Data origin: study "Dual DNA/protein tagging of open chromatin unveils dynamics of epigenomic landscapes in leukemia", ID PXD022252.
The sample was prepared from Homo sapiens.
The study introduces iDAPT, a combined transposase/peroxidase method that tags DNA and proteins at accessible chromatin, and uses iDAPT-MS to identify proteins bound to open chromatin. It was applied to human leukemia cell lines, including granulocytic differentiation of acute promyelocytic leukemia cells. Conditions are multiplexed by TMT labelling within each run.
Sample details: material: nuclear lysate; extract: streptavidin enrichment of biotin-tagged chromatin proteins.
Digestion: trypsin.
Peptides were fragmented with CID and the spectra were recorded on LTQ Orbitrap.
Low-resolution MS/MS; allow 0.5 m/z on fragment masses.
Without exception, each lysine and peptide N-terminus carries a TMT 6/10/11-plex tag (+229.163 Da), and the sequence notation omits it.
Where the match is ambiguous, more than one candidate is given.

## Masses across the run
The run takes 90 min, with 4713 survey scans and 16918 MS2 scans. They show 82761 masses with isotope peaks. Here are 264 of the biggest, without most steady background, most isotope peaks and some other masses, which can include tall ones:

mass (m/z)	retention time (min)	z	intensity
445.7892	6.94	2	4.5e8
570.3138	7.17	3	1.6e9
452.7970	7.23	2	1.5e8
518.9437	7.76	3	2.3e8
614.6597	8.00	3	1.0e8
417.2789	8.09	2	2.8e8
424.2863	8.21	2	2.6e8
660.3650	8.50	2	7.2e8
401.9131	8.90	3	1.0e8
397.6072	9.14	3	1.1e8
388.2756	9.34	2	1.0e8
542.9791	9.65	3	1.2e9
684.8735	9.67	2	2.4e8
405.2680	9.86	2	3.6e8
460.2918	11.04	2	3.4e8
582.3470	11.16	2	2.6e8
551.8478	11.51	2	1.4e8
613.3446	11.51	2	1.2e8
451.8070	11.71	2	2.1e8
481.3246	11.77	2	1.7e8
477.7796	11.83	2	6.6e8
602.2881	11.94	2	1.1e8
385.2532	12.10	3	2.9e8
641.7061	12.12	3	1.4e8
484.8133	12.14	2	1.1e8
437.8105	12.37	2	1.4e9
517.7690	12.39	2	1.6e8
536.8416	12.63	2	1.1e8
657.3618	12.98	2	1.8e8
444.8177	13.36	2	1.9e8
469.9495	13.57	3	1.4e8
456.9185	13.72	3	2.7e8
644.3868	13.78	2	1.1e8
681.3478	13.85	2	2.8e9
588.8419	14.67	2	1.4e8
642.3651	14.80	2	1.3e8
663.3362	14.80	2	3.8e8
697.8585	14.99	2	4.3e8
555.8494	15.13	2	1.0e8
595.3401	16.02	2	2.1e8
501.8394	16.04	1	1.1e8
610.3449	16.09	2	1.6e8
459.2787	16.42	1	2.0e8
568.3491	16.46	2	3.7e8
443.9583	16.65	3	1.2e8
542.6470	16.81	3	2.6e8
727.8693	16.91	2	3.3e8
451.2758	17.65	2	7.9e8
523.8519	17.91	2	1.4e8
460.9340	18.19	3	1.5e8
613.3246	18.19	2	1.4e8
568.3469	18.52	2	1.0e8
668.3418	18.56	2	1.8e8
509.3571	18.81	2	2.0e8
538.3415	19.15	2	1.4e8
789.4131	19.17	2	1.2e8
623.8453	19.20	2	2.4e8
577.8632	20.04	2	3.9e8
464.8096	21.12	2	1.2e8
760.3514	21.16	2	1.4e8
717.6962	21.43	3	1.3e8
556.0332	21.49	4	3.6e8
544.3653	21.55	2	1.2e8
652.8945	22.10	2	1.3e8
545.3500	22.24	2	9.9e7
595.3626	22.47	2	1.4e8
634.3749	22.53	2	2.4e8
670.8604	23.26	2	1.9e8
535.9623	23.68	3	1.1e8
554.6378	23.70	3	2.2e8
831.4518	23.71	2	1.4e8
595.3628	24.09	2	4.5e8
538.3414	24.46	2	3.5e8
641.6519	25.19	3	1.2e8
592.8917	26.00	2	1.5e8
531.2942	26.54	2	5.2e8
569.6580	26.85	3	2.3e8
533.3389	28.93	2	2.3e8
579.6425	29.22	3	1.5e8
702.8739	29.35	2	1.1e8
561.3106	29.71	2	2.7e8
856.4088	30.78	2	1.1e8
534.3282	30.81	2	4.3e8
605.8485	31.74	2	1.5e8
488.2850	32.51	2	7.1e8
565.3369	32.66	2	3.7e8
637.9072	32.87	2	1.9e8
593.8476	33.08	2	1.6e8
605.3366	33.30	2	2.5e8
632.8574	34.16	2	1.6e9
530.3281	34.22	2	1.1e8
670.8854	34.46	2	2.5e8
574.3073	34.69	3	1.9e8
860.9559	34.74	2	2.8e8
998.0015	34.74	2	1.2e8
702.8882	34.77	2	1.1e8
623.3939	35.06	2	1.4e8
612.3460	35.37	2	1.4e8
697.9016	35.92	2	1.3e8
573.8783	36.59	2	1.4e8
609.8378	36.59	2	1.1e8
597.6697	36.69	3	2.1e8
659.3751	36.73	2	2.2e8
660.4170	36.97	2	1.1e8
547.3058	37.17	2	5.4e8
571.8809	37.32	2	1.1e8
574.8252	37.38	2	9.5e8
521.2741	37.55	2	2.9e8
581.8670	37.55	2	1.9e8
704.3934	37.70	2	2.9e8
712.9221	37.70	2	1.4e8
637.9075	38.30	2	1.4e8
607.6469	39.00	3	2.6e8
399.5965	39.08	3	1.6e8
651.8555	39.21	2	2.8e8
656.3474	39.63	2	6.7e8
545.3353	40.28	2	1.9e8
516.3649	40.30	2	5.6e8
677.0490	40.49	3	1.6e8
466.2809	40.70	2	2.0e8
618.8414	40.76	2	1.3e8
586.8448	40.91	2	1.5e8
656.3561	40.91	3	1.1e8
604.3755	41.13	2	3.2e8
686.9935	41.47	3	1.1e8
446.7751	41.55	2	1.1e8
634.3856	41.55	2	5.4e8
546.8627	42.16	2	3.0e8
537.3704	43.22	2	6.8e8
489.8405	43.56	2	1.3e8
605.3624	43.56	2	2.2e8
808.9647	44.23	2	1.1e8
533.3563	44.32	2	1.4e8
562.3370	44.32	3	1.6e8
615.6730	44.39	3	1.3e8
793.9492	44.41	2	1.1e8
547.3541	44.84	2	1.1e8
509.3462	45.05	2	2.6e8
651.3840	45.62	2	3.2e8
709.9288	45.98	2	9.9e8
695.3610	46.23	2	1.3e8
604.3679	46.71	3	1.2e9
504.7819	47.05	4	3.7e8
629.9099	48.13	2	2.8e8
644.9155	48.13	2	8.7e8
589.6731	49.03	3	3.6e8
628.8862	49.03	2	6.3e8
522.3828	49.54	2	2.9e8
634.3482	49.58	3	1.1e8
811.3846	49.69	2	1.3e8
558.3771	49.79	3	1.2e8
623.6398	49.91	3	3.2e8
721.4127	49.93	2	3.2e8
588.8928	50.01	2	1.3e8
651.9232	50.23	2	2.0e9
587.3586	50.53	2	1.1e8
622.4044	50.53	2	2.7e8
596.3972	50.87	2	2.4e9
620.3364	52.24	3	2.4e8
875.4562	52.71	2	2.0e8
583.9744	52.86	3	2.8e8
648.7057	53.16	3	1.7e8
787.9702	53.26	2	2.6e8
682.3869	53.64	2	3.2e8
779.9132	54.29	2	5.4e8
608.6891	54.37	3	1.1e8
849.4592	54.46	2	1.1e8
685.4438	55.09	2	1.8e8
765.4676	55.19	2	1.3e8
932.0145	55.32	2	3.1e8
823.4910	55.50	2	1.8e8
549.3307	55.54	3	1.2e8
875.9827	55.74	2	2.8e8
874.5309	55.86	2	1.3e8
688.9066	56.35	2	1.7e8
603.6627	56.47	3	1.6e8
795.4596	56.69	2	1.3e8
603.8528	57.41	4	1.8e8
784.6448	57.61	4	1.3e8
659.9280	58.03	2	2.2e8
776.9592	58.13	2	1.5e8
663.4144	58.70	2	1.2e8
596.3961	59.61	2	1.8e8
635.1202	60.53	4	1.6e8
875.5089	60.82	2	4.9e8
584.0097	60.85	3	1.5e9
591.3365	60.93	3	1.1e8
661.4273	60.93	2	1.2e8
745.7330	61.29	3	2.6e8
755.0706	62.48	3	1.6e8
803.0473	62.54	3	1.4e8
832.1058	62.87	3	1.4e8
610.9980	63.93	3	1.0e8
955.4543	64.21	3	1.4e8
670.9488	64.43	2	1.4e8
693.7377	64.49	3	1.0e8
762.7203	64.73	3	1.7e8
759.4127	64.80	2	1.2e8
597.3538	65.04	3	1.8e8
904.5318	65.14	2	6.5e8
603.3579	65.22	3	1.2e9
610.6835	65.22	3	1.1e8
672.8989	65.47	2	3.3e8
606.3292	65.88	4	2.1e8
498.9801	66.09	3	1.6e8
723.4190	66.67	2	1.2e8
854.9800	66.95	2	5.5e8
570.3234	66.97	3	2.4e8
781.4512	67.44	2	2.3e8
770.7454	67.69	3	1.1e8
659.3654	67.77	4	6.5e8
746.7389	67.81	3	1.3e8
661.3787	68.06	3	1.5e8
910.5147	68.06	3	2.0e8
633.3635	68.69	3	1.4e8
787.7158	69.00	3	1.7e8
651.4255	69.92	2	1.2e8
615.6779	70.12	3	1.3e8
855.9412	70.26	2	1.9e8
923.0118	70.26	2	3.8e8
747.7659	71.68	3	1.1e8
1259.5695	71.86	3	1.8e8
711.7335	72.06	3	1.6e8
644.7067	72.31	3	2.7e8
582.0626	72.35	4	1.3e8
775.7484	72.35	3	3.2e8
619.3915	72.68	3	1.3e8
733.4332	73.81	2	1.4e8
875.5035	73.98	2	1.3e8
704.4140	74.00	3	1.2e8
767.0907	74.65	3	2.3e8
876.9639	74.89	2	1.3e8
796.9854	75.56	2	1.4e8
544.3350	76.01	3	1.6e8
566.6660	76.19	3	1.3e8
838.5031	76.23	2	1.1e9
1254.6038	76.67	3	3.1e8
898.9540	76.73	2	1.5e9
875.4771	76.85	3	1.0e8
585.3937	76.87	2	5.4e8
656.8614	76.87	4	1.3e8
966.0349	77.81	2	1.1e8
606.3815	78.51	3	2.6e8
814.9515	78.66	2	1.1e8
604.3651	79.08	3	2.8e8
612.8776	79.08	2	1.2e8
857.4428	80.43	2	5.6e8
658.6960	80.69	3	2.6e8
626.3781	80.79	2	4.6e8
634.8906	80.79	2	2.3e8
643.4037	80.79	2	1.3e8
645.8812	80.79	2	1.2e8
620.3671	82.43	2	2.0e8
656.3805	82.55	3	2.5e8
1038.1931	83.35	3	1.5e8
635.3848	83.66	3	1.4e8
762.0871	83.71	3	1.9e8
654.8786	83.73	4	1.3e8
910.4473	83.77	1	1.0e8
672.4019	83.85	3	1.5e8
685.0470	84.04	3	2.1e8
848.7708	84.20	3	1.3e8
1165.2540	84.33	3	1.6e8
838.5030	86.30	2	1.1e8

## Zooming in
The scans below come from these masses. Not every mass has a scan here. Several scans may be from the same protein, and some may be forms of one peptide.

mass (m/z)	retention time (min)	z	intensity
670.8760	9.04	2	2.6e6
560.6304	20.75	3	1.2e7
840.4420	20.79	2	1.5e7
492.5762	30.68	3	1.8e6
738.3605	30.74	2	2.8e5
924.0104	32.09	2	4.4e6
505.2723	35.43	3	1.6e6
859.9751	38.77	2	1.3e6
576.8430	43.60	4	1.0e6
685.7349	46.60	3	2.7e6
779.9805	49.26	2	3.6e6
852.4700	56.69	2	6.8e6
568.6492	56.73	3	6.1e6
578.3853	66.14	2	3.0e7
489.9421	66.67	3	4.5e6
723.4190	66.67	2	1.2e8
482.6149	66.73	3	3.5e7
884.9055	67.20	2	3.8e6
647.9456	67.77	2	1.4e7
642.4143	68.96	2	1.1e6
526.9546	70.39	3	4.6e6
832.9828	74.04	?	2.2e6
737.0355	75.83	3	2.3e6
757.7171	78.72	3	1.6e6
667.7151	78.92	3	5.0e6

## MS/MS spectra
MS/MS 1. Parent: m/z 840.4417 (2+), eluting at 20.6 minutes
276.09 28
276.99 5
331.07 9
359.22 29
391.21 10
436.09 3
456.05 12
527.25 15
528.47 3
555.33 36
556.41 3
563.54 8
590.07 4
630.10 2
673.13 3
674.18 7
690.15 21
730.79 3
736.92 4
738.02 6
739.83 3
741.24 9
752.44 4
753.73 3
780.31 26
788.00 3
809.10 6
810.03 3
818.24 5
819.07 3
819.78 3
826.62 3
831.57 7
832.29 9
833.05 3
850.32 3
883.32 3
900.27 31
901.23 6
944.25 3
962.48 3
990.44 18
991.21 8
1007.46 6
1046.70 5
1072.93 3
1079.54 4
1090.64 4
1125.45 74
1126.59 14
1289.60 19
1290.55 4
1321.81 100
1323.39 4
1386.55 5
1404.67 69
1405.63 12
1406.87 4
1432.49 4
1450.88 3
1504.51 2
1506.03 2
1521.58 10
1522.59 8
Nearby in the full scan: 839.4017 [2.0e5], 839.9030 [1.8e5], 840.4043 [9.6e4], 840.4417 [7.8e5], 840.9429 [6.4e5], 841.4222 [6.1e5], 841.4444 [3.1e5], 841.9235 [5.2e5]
Shortlist: {"EPVPQPLPSDDTR": 0.99}
Fragment assignments: 276.09: y(2), 331.07: a(1), 359.22: b(1), 391.21: y(3), 456.05: b(2), 527.25: a(3), 555.33: b(3), 556.41: b(3) M+1, 673.13: y(6)-NH3, 690.15: y(6), 752.44: a(5), 780.31: b(5), 831.57: precursor-H2O²⁺, 832.29: precursor-NH3²⁺, 883.32: y(8)-NH3, 900.27: y(8), 901.23: y(8) M+1, 962.48: a(7), 990.44: b(7), 1125.45: y(10), 1126.59: y(10) M+1, 1289.60: b(10), 1290.55: b(10) M+1, 1321.81: y(12), 1386.55: b(11)-H2O, 1404.67: b(11), 1405.63: b(11) M+1

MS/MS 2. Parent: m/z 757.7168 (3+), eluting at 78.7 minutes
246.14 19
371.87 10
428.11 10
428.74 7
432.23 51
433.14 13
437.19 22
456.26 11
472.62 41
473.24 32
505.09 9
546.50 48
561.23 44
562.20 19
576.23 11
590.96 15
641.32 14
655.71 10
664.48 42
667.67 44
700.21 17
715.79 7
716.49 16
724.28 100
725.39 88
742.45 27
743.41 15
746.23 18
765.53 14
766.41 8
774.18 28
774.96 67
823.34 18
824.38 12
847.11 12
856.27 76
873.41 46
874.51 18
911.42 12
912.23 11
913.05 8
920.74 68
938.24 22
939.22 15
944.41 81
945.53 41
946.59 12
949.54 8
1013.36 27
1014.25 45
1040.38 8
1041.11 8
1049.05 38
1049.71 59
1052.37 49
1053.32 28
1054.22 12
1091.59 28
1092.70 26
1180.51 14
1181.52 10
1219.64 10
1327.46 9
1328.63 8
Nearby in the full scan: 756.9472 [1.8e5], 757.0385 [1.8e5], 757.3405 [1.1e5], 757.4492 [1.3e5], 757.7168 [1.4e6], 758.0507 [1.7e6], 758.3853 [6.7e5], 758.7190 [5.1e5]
Shortlist: {"IIANTMAFQNDVYEWAR": 0.99}
Fragment assignments: 246.14: y(2), 371.87: b(5)²⁺, 432.23: y(3), 433.14: y(3) M+1, 456.26: b(2), 546.50: b(8)²⁺, 561.23: y(4), 562.20: y(4) M+1, 590.96: y(9)²⁺, 641.32: b(4), 664.48: y(10)²⁺, 667.67: b(10)²⁺, 700.21: y(11)²⁺, 715.79: b(11)-H2O²⁺, 724.28: y(5), 742.45: b(5), 743.41: b(5) M+1, 765.53: y(12)²⁺ or b(12)-H2O²⁺, 823.34: y(6), 824.38: y(6) M+1, 847.11: b(13)-H2O²⁺, 856.27: b(13)²⁺, 873.41: b(6), 874.51: b(6) M+1, 911.42: b(14)-H2O²⁺, 920.74: b(14)²⁺, 938.24: y(7), 939.22: y(7) M+1, 944.41: b(7), 945.53: b(7) M+1, 1013.36: b(15)²⁺, 1049.05: b(16)²⁺, 1052.37: y(8), 1053.32: y(8) M+1, 1091.59: b(8), 1180.51: y(9), 1181.52: y(9) M+1, 1219.64: b(9), 1327.46: y(10), 1328.63: y(10) M+1

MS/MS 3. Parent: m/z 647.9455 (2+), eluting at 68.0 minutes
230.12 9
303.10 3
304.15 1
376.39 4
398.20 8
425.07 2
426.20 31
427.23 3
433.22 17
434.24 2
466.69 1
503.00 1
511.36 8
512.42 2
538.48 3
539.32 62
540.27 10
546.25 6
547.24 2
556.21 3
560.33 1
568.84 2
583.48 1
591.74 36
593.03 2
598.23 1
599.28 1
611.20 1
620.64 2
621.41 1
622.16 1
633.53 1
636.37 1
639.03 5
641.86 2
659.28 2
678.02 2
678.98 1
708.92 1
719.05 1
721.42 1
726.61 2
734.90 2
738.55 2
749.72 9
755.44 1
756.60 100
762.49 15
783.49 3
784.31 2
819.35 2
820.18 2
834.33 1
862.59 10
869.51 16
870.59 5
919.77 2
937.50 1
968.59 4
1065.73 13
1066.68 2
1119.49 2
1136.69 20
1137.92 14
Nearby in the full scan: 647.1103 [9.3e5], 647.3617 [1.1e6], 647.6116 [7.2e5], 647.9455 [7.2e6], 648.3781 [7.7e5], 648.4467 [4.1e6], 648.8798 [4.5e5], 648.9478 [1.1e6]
Shortlist: {"PVLPLIGK": 0.99}
Fragment assignments: 376.39: y(1), 398.20: a(2), 426.20: b(2), 427.23: b(2) M+1, 433.22: y(2), 434.24: y(2) M+1, 511.36: a(3), 539.32: b(3), 540.27: b(3) M+1, 546.25: y(3), 547.24: y(3) M+1, 639.03: precursor-H2O²⁺, 659.28: y(4), 756.60: y(5), 862.59: b(6), 869.51: y(6), 870.59: y(6) M+1, 968.59: y(7)

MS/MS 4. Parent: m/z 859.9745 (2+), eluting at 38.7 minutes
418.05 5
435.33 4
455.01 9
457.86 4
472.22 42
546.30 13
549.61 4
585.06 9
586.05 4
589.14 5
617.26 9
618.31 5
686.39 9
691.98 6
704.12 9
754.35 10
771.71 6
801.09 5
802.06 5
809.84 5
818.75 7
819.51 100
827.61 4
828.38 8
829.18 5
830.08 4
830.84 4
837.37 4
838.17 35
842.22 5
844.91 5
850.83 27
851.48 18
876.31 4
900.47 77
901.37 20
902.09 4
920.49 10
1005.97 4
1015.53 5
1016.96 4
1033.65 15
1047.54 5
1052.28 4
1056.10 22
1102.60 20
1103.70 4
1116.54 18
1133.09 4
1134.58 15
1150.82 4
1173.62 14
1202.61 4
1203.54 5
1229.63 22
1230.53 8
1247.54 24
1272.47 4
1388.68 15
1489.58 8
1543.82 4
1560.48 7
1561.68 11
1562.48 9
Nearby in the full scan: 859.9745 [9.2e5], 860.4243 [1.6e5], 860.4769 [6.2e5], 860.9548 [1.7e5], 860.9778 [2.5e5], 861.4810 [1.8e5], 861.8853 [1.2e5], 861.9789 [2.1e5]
Shortlist: {"TSQASDTLTIPLSR": 0.99}
Fragment assignments: 418.05: b(2), 472.22: y(4), 546.30: b(3), 585.06: y(5), 586.05: y(5) M+1, 617.26: b(4), 686.39: y(6) or b(5)-H2O, 704.12: b(5), 819.51: b(6), 850.83: precursor-H2O²⁺, 900.47: y(8), 901.37: y(8) M+1, 920.49: b(7), 1033.65: b(8), 1102.60: y(10), 1103.70: y(10) M+1, 1116.54: b(9)-H2O, 1134.58: b(9), 1173.62: y(11), 1229.63: b(10)-H2O, 1230.53: b(10)-H2O M+1, 1247.54: b(10), 1388.68: y(13)

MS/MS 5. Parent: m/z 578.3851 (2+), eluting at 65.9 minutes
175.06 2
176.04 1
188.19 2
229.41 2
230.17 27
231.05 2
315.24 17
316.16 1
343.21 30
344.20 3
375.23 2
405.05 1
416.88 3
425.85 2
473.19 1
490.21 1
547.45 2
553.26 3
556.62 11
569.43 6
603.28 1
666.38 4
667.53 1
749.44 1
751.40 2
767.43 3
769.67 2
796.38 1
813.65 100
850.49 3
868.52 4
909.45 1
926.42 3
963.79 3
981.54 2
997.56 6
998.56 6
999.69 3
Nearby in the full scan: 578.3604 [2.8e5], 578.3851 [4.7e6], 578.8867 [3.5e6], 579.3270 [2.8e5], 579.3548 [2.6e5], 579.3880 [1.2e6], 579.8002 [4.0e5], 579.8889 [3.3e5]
Shortlist: {"IPLLTTIR": 0.99}
Fragment assignments: 175.06: y(1), 315.24: a(1), 343.21: b(1), 553.26: b(3), 569.43: precursor-H2O²⁺, 666.38: b(4), 667.53: b(4) M+1, 749.44: b(5)-H2O, 767.43: b(5), 813.65: y(7), 850.49: b(6)-H2O, 868.52: b(6), 981.54: b(7)

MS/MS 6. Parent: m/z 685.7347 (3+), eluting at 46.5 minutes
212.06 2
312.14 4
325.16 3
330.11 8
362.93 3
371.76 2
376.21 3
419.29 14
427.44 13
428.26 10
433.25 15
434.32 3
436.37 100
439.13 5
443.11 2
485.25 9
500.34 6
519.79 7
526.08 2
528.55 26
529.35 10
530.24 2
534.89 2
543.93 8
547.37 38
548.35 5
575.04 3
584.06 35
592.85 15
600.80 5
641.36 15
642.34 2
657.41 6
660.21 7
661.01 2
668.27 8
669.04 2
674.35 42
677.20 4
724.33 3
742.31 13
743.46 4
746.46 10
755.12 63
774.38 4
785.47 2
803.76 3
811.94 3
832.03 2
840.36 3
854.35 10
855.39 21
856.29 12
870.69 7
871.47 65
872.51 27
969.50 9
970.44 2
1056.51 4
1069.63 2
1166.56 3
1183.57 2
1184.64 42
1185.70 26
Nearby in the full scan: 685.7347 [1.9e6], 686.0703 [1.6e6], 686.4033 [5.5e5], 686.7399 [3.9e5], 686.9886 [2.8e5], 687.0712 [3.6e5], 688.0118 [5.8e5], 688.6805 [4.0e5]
Shortlist: {"QGILTINSQPNINGK": 0.99}
Fragment assignments: 330.11: a(1), 376.21: y(1), 433.25: y(2), 434.32: y(2) M+1, 436.37: y(6)²⁺, 485.25: b(7)²⁺, 519.79: b(8)-H2O²⁺, 528.55: b(8)²⁺, 543.93: y(8)²⁺, 547.37: y(3), 548.35: y(3) M+1, 584.06: b(9)-H2O²⁺, 592.85: b(9)²⁺, 600.80: y(9)²⁺, 641.36: b(4) or b(10)²⁺, 657.41: y(10)²⁺, 724.33: b(5)-H2O, 742.31: b(5), 743.46: b(5) M+1, 755.12: b(12)²⁺, 774.38: y(5), 854.35: y(6)-NH3, 855.39: b(6), 856.29: b(6) M+1, 871.47: y(6), 872.51: y(6) M+1, 969.50: b(7), 970.44: b(7) M+1, 1056.51: b(8), 1183.57: y(9)-NH3, 1184.64: b(9), 1185.70: b(9) M+1

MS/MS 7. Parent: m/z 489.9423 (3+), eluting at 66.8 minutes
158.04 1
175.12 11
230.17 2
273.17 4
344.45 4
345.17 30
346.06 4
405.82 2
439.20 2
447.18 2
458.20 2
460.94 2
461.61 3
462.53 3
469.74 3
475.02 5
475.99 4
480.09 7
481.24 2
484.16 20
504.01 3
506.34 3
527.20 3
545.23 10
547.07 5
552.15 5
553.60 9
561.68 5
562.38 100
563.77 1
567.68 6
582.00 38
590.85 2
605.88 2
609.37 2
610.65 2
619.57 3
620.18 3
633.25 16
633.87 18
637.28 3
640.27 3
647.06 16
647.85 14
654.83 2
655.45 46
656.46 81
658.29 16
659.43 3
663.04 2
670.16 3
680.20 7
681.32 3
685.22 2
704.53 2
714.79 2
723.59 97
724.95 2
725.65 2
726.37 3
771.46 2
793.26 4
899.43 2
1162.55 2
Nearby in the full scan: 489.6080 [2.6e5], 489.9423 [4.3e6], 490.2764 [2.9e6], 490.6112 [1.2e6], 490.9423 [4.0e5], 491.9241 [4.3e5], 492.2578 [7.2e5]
Shortlist: unidentified

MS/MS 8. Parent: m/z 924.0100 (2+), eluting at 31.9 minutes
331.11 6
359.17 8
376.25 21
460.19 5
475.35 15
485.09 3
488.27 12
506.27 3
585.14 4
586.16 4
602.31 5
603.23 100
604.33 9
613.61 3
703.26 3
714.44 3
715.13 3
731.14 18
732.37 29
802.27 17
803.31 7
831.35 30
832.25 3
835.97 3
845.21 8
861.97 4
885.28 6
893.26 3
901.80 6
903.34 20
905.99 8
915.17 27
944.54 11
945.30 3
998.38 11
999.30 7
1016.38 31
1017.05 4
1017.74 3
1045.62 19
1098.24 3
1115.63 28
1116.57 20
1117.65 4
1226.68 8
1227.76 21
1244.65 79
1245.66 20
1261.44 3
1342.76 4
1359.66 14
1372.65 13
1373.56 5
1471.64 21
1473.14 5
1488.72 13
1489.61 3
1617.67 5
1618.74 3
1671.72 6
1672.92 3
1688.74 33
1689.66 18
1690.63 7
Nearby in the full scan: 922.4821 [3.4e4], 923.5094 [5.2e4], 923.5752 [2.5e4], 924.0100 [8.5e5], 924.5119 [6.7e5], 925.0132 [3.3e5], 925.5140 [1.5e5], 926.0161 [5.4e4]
Shortlist: {"EEDQATLVEQVK": 0.99}
Fragment assignments: 331.11: a(1), 359.17: b(1), 376.25: y(1), 460.19: a(2), 475.35: y(2), 488.27: b(2), 585.14: b(3)-H2O, 603.23: b(3) or y(3), 703.26: a(4), 714.44: y(4)-H2O, 731.14: b(4), 732.37: y(4), 802.27: b(5), 803.31: b(5) M+1, 831.35: y(5), 832.25: y(5) M+1, 885.28: b(6)-H2O, 903.34: b(6), 915.17: precursor-H2O²⁺, 944.54: y(6), 998.38: b(7)-H2O, 999.30: b(7)-H2O M+1, 1016.38: b(7), 1045.62: y(7), 1115.63: b(8), 1116.57: y(8), 1117.65: y(8) M+1, 1244.65: y(9), 1245.66: y(9) M+1, 1342.76: y(10)-NH3, 1359.66: y(10), 1372.65: b(10), 1373.56: b(10) M+1, 1471.64: b(11), 1488.72: y(11), 1489.61: y(11) M+1

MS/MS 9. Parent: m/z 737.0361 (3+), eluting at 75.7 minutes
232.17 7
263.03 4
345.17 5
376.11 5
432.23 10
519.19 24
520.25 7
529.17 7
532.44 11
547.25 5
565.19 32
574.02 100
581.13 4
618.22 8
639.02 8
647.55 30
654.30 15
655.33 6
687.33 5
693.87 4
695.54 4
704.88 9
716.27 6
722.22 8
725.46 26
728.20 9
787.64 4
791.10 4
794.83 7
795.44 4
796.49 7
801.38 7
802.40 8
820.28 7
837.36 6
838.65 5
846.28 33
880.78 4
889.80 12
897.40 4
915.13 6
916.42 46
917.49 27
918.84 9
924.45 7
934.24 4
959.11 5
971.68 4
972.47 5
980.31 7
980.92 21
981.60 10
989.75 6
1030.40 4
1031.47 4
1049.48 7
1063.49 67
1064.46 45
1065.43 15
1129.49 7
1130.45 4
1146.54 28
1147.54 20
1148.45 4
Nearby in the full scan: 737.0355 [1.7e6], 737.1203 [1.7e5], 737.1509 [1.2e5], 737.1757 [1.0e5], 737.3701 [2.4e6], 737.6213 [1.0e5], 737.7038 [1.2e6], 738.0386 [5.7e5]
Shortlist: {"PIDVFDFPDNSDVSSIGR": 0.99}
Fragment assignments: 232.17: y(2), 345.17: y(3), 432.23: y(4), 519.19: y(5), 520.25: y(5) M+1, 532.44: b(7)²⁺, 565.19: y(11)-H2O²⁺ or y(11)-NH3²⁺, 574.02: y(11)²⁺, 618.22: y(6), 647.55: y(12)²⁺, 654.30: b(4), 655.33: b(4) M+1, 704.88: y(13)²⁺, 716.27: y(7)-NH3, 796.49: b(12)²⁺, 801.38: b(5), 802.40: y(8)-H2O, 820.28: y(8), 846.28: b(13)²⁺, 889.80: b(14)²⁺, 916.42: b(6), 917.49: b(6) M+1, 980.92: b(16)-H2O²⁺ or b(16)-NH3²⁺, 1049.48: y(10), 1063.49: b(7), 1064.46: b(7) M+1, 1129.49: y(11)-NH3, 1130.45: y(11)-NH3 M+1, 1146.54: y(11), 1147.54: y(11) M+1

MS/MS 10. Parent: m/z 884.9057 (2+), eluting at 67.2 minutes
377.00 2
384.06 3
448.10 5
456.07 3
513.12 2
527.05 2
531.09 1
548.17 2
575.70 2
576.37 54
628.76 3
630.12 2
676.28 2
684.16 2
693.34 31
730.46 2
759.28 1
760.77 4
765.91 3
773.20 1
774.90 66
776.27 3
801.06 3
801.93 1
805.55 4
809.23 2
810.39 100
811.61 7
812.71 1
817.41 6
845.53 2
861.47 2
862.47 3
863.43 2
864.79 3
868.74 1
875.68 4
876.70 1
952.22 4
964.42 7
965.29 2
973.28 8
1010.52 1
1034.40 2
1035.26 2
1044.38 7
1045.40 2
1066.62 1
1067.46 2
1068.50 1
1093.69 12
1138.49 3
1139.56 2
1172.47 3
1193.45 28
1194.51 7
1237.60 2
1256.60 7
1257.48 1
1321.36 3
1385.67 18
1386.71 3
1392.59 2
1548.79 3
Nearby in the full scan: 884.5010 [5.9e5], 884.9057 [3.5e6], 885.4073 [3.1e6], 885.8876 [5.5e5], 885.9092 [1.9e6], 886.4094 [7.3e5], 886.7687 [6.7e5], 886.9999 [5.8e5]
Shortlist: {"FAQPGSFEYEYAM": 0.99}
Fragment assignments: 384.06: y(3), 448.10: b(2), 548.17: a(3), 576.37: b(3), 676.28: y(5), 817.41: b(6), 952.22: y(7), 964.42: b(7), 965.29: b(7) M+1, 1093.69: b(8), 1193.45: y(10), 1194.51: y(10) M+1, 1256.60: b(9), 1257.48: b(9) M+1, 1321.36: y(11), 1385.67: b(10), 1386.71: b(10) M+1, 1392.59: y(12), 1548.79: b(11)

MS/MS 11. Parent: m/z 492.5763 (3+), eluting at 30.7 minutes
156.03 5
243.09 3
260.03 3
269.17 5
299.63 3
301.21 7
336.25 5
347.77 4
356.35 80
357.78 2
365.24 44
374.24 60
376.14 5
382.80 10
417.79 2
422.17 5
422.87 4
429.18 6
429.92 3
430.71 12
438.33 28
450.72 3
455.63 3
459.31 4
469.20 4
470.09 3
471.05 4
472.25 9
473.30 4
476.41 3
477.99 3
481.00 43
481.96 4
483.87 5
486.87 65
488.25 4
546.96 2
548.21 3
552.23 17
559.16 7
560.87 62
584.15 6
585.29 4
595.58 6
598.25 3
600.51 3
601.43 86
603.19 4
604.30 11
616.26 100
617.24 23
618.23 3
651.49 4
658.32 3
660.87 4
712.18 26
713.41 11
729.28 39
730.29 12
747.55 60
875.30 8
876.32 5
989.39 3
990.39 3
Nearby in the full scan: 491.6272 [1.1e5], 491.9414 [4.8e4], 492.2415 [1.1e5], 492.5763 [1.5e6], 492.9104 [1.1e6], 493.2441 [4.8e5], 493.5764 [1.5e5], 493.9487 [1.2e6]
Shortlist: {"LESGMQNMSIH": 0.99}
Fragment assignments: 156.03: y(1), 269.17: y(2), 301.21: y(5)²⁺, 356.35: y(3) or y(6)-H2O²⁺, 365.24: y(6)²⁺, 374.24: b(5)²⁺, 430.71: y(7)²⁺, 438.33: b(6)²⁺, 459.31: y(8)²⁺, 469.20: y(4)-H2O, 472.25: b(2), 486.87: precursor-H2O³⁺, 552.23: b(8)-H2O²⁺ or b(8)-NH3²⁺, 559.16: b(3), 560.87: b(8)²⁺, 598.25: b(4)-H2O, 601.43: y(5), 604.30: b(9)²⁺, 616.26: b(4), 617.24: b(4) M+1, 660.87: b(10)²⁺, 712.18: y(6)-NH3, 729.28: y(6), 730.29: y(6) M+1, 747.55: b(5), 875.30: b(6), 876.32: b(6) M+1, 989.39: b(7)

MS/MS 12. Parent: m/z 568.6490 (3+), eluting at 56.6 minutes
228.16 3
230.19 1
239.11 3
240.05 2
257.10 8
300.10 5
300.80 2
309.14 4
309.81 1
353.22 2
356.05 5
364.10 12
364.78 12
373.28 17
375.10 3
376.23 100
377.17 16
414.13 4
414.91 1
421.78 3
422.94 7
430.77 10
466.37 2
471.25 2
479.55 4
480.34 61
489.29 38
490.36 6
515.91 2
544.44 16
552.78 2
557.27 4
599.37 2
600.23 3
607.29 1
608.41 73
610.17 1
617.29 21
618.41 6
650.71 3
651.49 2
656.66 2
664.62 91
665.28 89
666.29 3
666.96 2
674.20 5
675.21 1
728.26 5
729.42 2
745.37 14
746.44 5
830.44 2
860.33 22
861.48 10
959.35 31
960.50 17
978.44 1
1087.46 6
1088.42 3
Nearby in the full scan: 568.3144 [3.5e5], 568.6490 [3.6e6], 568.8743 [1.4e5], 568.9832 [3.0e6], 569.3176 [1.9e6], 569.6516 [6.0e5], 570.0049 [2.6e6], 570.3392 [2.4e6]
Shortlist: {"DAEEWVQQLK": 0.99}
Fragment assignments: 309.14: y(3)²⁺, 373.28: y(4)²⁺, 376.23: y(1), 377.17: y(1) M+1, 421.78: b(5)-H2O²⁺, 422.94: y(5)²⁺, 430.77: b(5)²⁺, 480.34: b(6)²⁺, 489.29: y(2), 490.36: y(2) M+1, 544.44: b(7)²⁺, 608.41: b(8)²⁺, 617.29: y(3), 618.41: y(3) M+1, 664.62: b(9)²⁺, 674.20: b(4), 675.21: b(4) M+1, 745.37: y(4), 746.44: y(4) M+1, 860.33: b(5), 861.48: b(5) M+1, 959.35: b(6), 960.50: b(6) M+1, 1087.46: b(7), 1088.42: b(7) M+1

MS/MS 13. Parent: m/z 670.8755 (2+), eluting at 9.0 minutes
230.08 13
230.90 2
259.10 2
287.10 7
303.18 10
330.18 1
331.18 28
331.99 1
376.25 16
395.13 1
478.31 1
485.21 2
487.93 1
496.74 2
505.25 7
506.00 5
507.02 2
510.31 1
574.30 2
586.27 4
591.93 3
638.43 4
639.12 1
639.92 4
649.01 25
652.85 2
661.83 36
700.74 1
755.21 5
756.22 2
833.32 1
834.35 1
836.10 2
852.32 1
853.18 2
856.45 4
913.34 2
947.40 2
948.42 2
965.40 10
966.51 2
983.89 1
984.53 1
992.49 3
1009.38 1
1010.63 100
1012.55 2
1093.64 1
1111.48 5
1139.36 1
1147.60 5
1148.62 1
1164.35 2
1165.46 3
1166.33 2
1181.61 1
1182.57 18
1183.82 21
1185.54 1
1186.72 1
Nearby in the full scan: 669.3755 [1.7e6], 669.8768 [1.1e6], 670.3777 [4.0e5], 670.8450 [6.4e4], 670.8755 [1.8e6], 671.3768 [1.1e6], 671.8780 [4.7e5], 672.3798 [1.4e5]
Shortlist: {"TPGTSYEK": 0.98}
Fragment assignments: 303.18: a(1), 331.18: b(1), 376.25: y(1), 496.74: y(7)-H2O²⁺, 505.25: y(2), 506.00: y(7)²⁺, 586.27: b(4), 661.83: precursor-H2O²⁺, 856.45: y(5), 965.40: b(7), 966.51: b(7) M+1, 992.49: y(7)-H2O, 1010.63: y(7)

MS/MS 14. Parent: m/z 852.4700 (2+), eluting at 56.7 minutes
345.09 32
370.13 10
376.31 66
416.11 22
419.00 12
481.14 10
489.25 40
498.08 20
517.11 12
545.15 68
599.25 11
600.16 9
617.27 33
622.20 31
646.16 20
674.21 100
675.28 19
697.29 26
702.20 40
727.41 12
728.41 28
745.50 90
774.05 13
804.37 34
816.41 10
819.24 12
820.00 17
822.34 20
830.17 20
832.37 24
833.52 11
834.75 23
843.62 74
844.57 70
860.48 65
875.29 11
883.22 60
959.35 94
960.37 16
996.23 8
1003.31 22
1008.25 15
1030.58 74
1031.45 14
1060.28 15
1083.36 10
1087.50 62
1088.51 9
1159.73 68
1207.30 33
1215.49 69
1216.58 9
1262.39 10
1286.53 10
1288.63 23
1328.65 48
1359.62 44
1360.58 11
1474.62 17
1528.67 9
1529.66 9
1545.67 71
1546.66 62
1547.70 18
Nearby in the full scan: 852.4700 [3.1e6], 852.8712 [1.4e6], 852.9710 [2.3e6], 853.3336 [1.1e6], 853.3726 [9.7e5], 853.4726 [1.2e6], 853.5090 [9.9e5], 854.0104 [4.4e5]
The same neutral mass as scan 12, in a different charge state and at about the same time. Shared peaks include scan 12's b(4), b(5), b(6), b(7), y(1), y(2), y(3) and y(4).
Shortlist: {"DAEEWVQQLK": 0.99}
Fragment assignments: 345.09: b(1), 376.31: y(1), 416.11: b(2), 489.25: y(2), 517.11: a(3), 545.15: b(3), 599.25: y(3)-H2O, 617.27: y(3), 646.16: a(4), 674.21: b(4), 675.28: b(4) M+1, 727.41: y(4)-H2O, 728.41: y(4)-NH3, 745.50: y(4), 832.37: a(5), 843.62: precursor-H2O²⁺, 860.48: b(5), 959.35: b(6), 960.37: b(6) M+1, 1030.58: y(6), 1031.45: y(6) M+1, 1087.50: b(7), 1088.51: b(7) M+1, 1159.73: y(7), 1215.49: b(8), 1216.58: b(8) M+1, 1288.63: y(8), 1328.65: b(9), 1359.62: y(9), 1360.58: y(9) M+1

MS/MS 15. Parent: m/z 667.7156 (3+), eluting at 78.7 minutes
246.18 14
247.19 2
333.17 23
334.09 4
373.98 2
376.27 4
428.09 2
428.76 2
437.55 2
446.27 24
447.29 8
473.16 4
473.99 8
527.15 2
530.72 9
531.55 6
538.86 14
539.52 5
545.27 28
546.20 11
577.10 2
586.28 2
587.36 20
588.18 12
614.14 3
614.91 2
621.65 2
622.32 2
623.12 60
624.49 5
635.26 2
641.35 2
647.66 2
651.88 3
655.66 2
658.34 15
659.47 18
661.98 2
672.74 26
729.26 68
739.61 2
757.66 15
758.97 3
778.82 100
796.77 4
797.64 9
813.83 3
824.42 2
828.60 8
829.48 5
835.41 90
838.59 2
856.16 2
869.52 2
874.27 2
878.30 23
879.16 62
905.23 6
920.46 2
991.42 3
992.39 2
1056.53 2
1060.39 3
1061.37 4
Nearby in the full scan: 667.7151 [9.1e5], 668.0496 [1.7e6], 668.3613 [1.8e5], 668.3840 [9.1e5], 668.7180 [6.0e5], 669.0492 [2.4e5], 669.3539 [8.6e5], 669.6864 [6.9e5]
Shortlist: {"MIGGASQADLAVLVISAR": 0.99}
Fragment assignments: 246.18: y(2), 333.17: y(3), 446.27: y(4), 447.29: y(4) M+1, 530.72: b(9)²⁺, 545.27: y(5), 546.20: y(5) M+1, 587.36: b(10)²⁺, 623.12: b(11)²⁺, 658.34: y(6), 659.47: b(5), 672.74: b(12)²⁺, 729.26: b(13)²⁺, 757.66: y(7), 778.82: b(14)²⁺, 828.60: y(8), 829.48: y(8) M+1, 835.41: b(15)²⁺, 878.30: b(16)²⁺, 1060.39: b(9)

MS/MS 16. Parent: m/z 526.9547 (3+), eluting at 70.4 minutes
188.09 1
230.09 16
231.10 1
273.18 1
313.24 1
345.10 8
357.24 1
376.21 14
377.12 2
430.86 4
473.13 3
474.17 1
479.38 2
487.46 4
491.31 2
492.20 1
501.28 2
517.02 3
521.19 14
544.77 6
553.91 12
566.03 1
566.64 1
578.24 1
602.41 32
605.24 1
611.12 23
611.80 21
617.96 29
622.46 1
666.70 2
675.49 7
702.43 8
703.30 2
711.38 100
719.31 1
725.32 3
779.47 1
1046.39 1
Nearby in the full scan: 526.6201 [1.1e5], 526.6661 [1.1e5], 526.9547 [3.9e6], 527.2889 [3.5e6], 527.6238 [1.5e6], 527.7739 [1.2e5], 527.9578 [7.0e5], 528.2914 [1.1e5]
Shortlist: no peptide assigned

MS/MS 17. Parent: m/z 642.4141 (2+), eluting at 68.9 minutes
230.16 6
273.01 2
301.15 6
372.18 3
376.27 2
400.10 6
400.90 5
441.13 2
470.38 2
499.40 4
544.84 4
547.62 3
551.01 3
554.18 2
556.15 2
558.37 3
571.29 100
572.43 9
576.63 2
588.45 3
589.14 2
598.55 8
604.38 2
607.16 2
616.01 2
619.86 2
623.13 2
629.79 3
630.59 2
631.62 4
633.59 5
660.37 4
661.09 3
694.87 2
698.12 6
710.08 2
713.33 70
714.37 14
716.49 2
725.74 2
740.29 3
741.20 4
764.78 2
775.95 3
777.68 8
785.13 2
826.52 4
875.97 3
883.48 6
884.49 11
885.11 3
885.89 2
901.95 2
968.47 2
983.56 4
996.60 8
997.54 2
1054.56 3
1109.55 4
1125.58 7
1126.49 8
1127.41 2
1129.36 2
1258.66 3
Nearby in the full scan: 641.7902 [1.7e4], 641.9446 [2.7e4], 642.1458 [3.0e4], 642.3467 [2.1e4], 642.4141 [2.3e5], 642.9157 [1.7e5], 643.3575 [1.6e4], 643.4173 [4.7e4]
Shortlist: {"AVVVDLGLIR": 0.99}
Fragment assignments: 301.15: b(1), 372.18: a(2), 400.10: b(2), 441.13: y(4)-NH3, 499.40: b(3), 571.29: y(5), 572.43: y(5) M+1, 713.33: b(5), 714.37: b(5) M+1, 826.52: b(6), 883.48: b(7), 884.49: y(8), 983.56: y(9), 996.60: b(8), 997.54: b(8) M+1, 1109.55: b(9)

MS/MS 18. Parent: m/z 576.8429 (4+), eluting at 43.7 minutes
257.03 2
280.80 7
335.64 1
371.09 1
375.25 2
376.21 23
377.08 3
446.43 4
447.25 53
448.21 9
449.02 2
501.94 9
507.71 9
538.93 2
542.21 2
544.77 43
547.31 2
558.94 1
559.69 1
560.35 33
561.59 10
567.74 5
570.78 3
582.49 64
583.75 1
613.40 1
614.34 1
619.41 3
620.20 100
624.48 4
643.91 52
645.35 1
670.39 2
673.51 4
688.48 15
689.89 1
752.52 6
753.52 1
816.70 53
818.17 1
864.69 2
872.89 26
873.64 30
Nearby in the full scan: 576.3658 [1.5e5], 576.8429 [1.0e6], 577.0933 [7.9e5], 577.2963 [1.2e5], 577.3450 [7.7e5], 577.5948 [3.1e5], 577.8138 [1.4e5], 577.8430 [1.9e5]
Shortlist: {"LQQAAQQHIQQQLLAK": 0.99}
Fragment assignments: 280.80: y(3)²⁺, 376.21: y(1), 377.08: y(1) M+1, 447.25: y(2), 448.21: y(2) M+1, 542.21: y(3)-H2O, 560.35: y(3), 567.74: b(8)²⁺, 624.48: b(9)²⁺, 673.51: y(4), 688.48: b(10)²⁺, 752.52: b(11)²⁺, 816.70: b(12)²⁺, 872.89: b(13)²⁺

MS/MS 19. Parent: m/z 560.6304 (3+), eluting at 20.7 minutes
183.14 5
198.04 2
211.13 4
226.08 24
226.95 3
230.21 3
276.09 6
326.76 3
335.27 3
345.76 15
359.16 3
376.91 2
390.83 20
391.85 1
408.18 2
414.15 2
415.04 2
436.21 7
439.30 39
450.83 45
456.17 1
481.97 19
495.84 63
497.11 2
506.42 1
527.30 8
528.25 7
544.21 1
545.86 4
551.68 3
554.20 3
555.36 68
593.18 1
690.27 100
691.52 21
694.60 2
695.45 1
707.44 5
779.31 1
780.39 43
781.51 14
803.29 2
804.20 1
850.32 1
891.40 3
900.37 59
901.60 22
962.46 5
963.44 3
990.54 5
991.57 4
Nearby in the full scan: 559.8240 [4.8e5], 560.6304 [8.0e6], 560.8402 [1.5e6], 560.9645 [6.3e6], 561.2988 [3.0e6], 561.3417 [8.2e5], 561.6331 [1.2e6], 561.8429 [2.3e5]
Same neutral mass as scan 1, at another charge and at about the same time. Recurring here: scan 1's b(1), b(2), b(3), b(5), b(7), y(2), y(6) and y(8).
Shortlist: {"EPVPQPLPSDDTR": 0.99}
Fragment assignments: 276.09: y(2), 345.76: y(6)²⁺, 359.16: b(1), 390.83: b(5)²⁺, 439.30: b(6)²⁺, 450.83: y(8)²⁺, 456.17: b(2), 495.84: b(7)²⁺, 527.30: a(3), 555.36: b(3), 593.18: y(5), 690.27: y(6), 780.39: b(5), 781.51: b(5) M+1, 803.29: y(7), 804.20: y(7) M+1, 900.37: y(8), 990.54: b(7), 991.57: b(7) M+1

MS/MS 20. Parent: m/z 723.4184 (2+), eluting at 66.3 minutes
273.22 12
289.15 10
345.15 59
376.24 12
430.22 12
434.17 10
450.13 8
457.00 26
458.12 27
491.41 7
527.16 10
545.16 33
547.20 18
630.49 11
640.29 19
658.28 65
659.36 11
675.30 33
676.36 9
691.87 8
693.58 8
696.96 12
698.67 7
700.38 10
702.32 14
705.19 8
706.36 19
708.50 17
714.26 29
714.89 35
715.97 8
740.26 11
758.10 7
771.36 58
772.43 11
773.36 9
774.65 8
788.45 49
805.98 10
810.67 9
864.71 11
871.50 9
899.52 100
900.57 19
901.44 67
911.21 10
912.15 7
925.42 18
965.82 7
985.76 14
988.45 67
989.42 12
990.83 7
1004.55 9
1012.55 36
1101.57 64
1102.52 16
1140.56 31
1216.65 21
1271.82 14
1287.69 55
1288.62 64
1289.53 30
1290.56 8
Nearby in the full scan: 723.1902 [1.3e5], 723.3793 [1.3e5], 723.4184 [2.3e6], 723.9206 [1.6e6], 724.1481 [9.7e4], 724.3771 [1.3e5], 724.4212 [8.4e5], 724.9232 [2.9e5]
Shortlist: {"DLSLLQIQMR": 0.99}
Fragment assignments: 345.15: b(1), 430.22: a(2), 434.17: y(3), 458.12: b(2), 527.16: b(3)-H2O, 545.16: b(3), 547.20: y(4), 640.29: b(4)-H2O, 658.28: b(4), 659.36: b(4) M+1, 675.30: y(5), 676.36: y(5) M+1, 714.26: precursor-H2O²⁺, 771.36: b(5), 772.43: b(5) M+1, 788.45: y(6), 871.50: a(6), 899.52: b(6), 900.57: b(6) M+1, 901.44: y(7), 988.45: y(8), 989.42: y(8) M+1, 1012.55: b(7), 1101.57: y(9), 1102.52: y(9) M+1, 1140.56: b(8)

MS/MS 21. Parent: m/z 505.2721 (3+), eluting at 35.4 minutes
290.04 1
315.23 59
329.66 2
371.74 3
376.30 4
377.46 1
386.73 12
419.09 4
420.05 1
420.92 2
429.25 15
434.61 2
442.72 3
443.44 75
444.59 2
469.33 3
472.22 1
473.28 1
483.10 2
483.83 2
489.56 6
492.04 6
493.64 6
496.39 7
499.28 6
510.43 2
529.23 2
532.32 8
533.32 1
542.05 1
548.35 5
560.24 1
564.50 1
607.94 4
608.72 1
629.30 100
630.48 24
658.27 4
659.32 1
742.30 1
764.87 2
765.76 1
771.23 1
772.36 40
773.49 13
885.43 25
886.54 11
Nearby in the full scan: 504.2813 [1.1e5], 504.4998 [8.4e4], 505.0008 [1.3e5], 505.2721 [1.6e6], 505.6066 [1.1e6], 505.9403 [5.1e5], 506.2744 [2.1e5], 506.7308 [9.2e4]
Shortlist: {"ELGENLPIEDR": 0.99}
Fragment assignments: 315.23: y(5)²⁺, 371.74: y(6)²⁺, 386.73: b(5)²⁺, 419.09: y(3), 420.05: y(3) M+1, 443.44: b(6)²⁺, 499.28: precursor-H2O³⁺, 532.32: y(4), 533.32: y(4) M+1, 548.35: b(8)²⁺, 629.30: y(5), 630.48: y(5) M+1, 658.27: b(4), 659.32: b(4) M+1, 772.36: b(5), 773.49: b(5) M+1, 885.43: b(6), 886.54: b(6) M+1

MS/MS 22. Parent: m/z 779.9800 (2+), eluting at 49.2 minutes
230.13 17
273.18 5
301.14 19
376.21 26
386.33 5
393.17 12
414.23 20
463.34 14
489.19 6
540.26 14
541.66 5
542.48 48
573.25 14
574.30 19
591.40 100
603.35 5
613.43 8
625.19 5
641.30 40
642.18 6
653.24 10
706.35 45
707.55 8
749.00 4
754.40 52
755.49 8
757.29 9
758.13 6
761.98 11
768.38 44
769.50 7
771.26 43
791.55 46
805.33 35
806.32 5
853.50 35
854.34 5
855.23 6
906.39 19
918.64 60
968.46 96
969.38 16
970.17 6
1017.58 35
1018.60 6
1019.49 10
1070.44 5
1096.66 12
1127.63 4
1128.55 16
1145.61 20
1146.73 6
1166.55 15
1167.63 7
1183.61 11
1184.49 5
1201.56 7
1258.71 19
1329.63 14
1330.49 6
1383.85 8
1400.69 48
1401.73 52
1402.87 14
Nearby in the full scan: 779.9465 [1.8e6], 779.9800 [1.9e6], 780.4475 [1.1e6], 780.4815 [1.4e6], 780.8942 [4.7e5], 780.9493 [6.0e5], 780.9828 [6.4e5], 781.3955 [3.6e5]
Shortlist: {"ALQVLVDQSK": 0.99}
Fragment assignments: 273.18: a(1), 301.14: b(1), 376.21: y(1), 386.33: a(2), 414.23: b(2), 463.34: y(2), 542.48: b(3), 573.25: y(3)-H2O or y(8)²⁺, 574.30: y(3)-NH3, 591.40: y(3), 613.43: a(4), 641.30: b(4), 642.18: b(4) M+1, 706.35: y(4), 754.40: b(5), 755.49: b(5) M+1, 771.26: precursor-H2O²⁺, 805.33: y(5), 806.32: y(5) M+1, 853.50: b(6), 854.34: b(6) M+1, 918.64: y(6), 968.46: b(7), 969.38: b(7) M+1, 1017.58: y(7), 1018.60: y(7) M+1, 1096.66: b(8), 1127.63: y(8)-H2O, 1128.55: y(8)-NH3, 1145.61: y(8), 1146.73: y(8) M+1, 1166.55: b(9)-NH3, 1167.63: b(9)-NH3 M+1, 1183.61: b(9), 1184.49: b(9) M+1, 1258.71: y(9)

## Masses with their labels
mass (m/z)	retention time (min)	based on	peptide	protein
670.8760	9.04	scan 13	TPGTSYEK	WDR76
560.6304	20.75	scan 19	EPVPQPLPSDDTR	SART1
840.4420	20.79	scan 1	EPVPQPLPSDDTR	SART1
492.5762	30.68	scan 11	LESGMQNMSIH	KRT8 (or a close relative)
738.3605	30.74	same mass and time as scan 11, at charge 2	LESGMQNMSIH	KRT8 (or a close relative)
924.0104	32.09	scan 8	EEDQATLVEQVK	RSRC1
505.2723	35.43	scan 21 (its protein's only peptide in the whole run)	ELGENLPIEDR	PPP2R1B (rests on one peptide)
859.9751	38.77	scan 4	TSQASDTLTIPLSR	HECTD4
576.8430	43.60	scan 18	LQQAAQQHIQQQLLAK	GPATCH8
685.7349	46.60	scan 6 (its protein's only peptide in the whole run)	QGILTINSQPNINGK	MTHFR (rests on one peptide)
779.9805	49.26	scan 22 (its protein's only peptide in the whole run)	ALQVLVDQSK	VPS39 (rests on one peptide)
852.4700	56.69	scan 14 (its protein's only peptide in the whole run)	DAEEWVQQLK	SKAP2 (rests on one peptide)
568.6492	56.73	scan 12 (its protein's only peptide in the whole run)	DAEEWVQQLK	SKAP2 (rests on one peptide)
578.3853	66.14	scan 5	IPLLTTIR	WDR76
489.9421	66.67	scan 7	unknown	-
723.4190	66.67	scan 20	DLSLLQIQMR	NAA15 (or a close relative)
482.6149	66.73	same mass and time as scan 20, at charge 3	DLSLLQIQMR	NAA15 (or a close relative)
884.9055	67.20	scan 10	FAQPGSFEYEYAM	NONO
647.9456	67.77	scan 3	PVLPLIGK	GPATCH8
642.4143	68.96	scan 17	AVVVDLGLIR	VPS13C
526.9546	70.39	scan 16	unknown	-
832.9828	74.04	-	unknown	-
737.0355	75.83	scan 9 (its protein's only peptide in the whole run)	PIDVFDFPDNSDVSSIGR	CENPU (rests on one peptide)
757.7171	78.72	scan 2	IIANTMAFQNDVYEWAR	SCD
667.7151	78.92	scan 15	MIGGASQADLAVLVISAR	GSPT1 (or a close relative)

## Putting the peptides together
- Scans 3 and 18: 2 peptides of G patch domain-containing protein 8 (GPATCH8, Q9UKJ3). These scans cover residues 1143-1150 and 1323-1338 of its 1502 residues.
- Scans 5 and 13: 2 peptides of WD repeat-containing protein 76 (WDR76, Q9H967). These scans cover residues 435-442 and 532-539 of its 626 residues.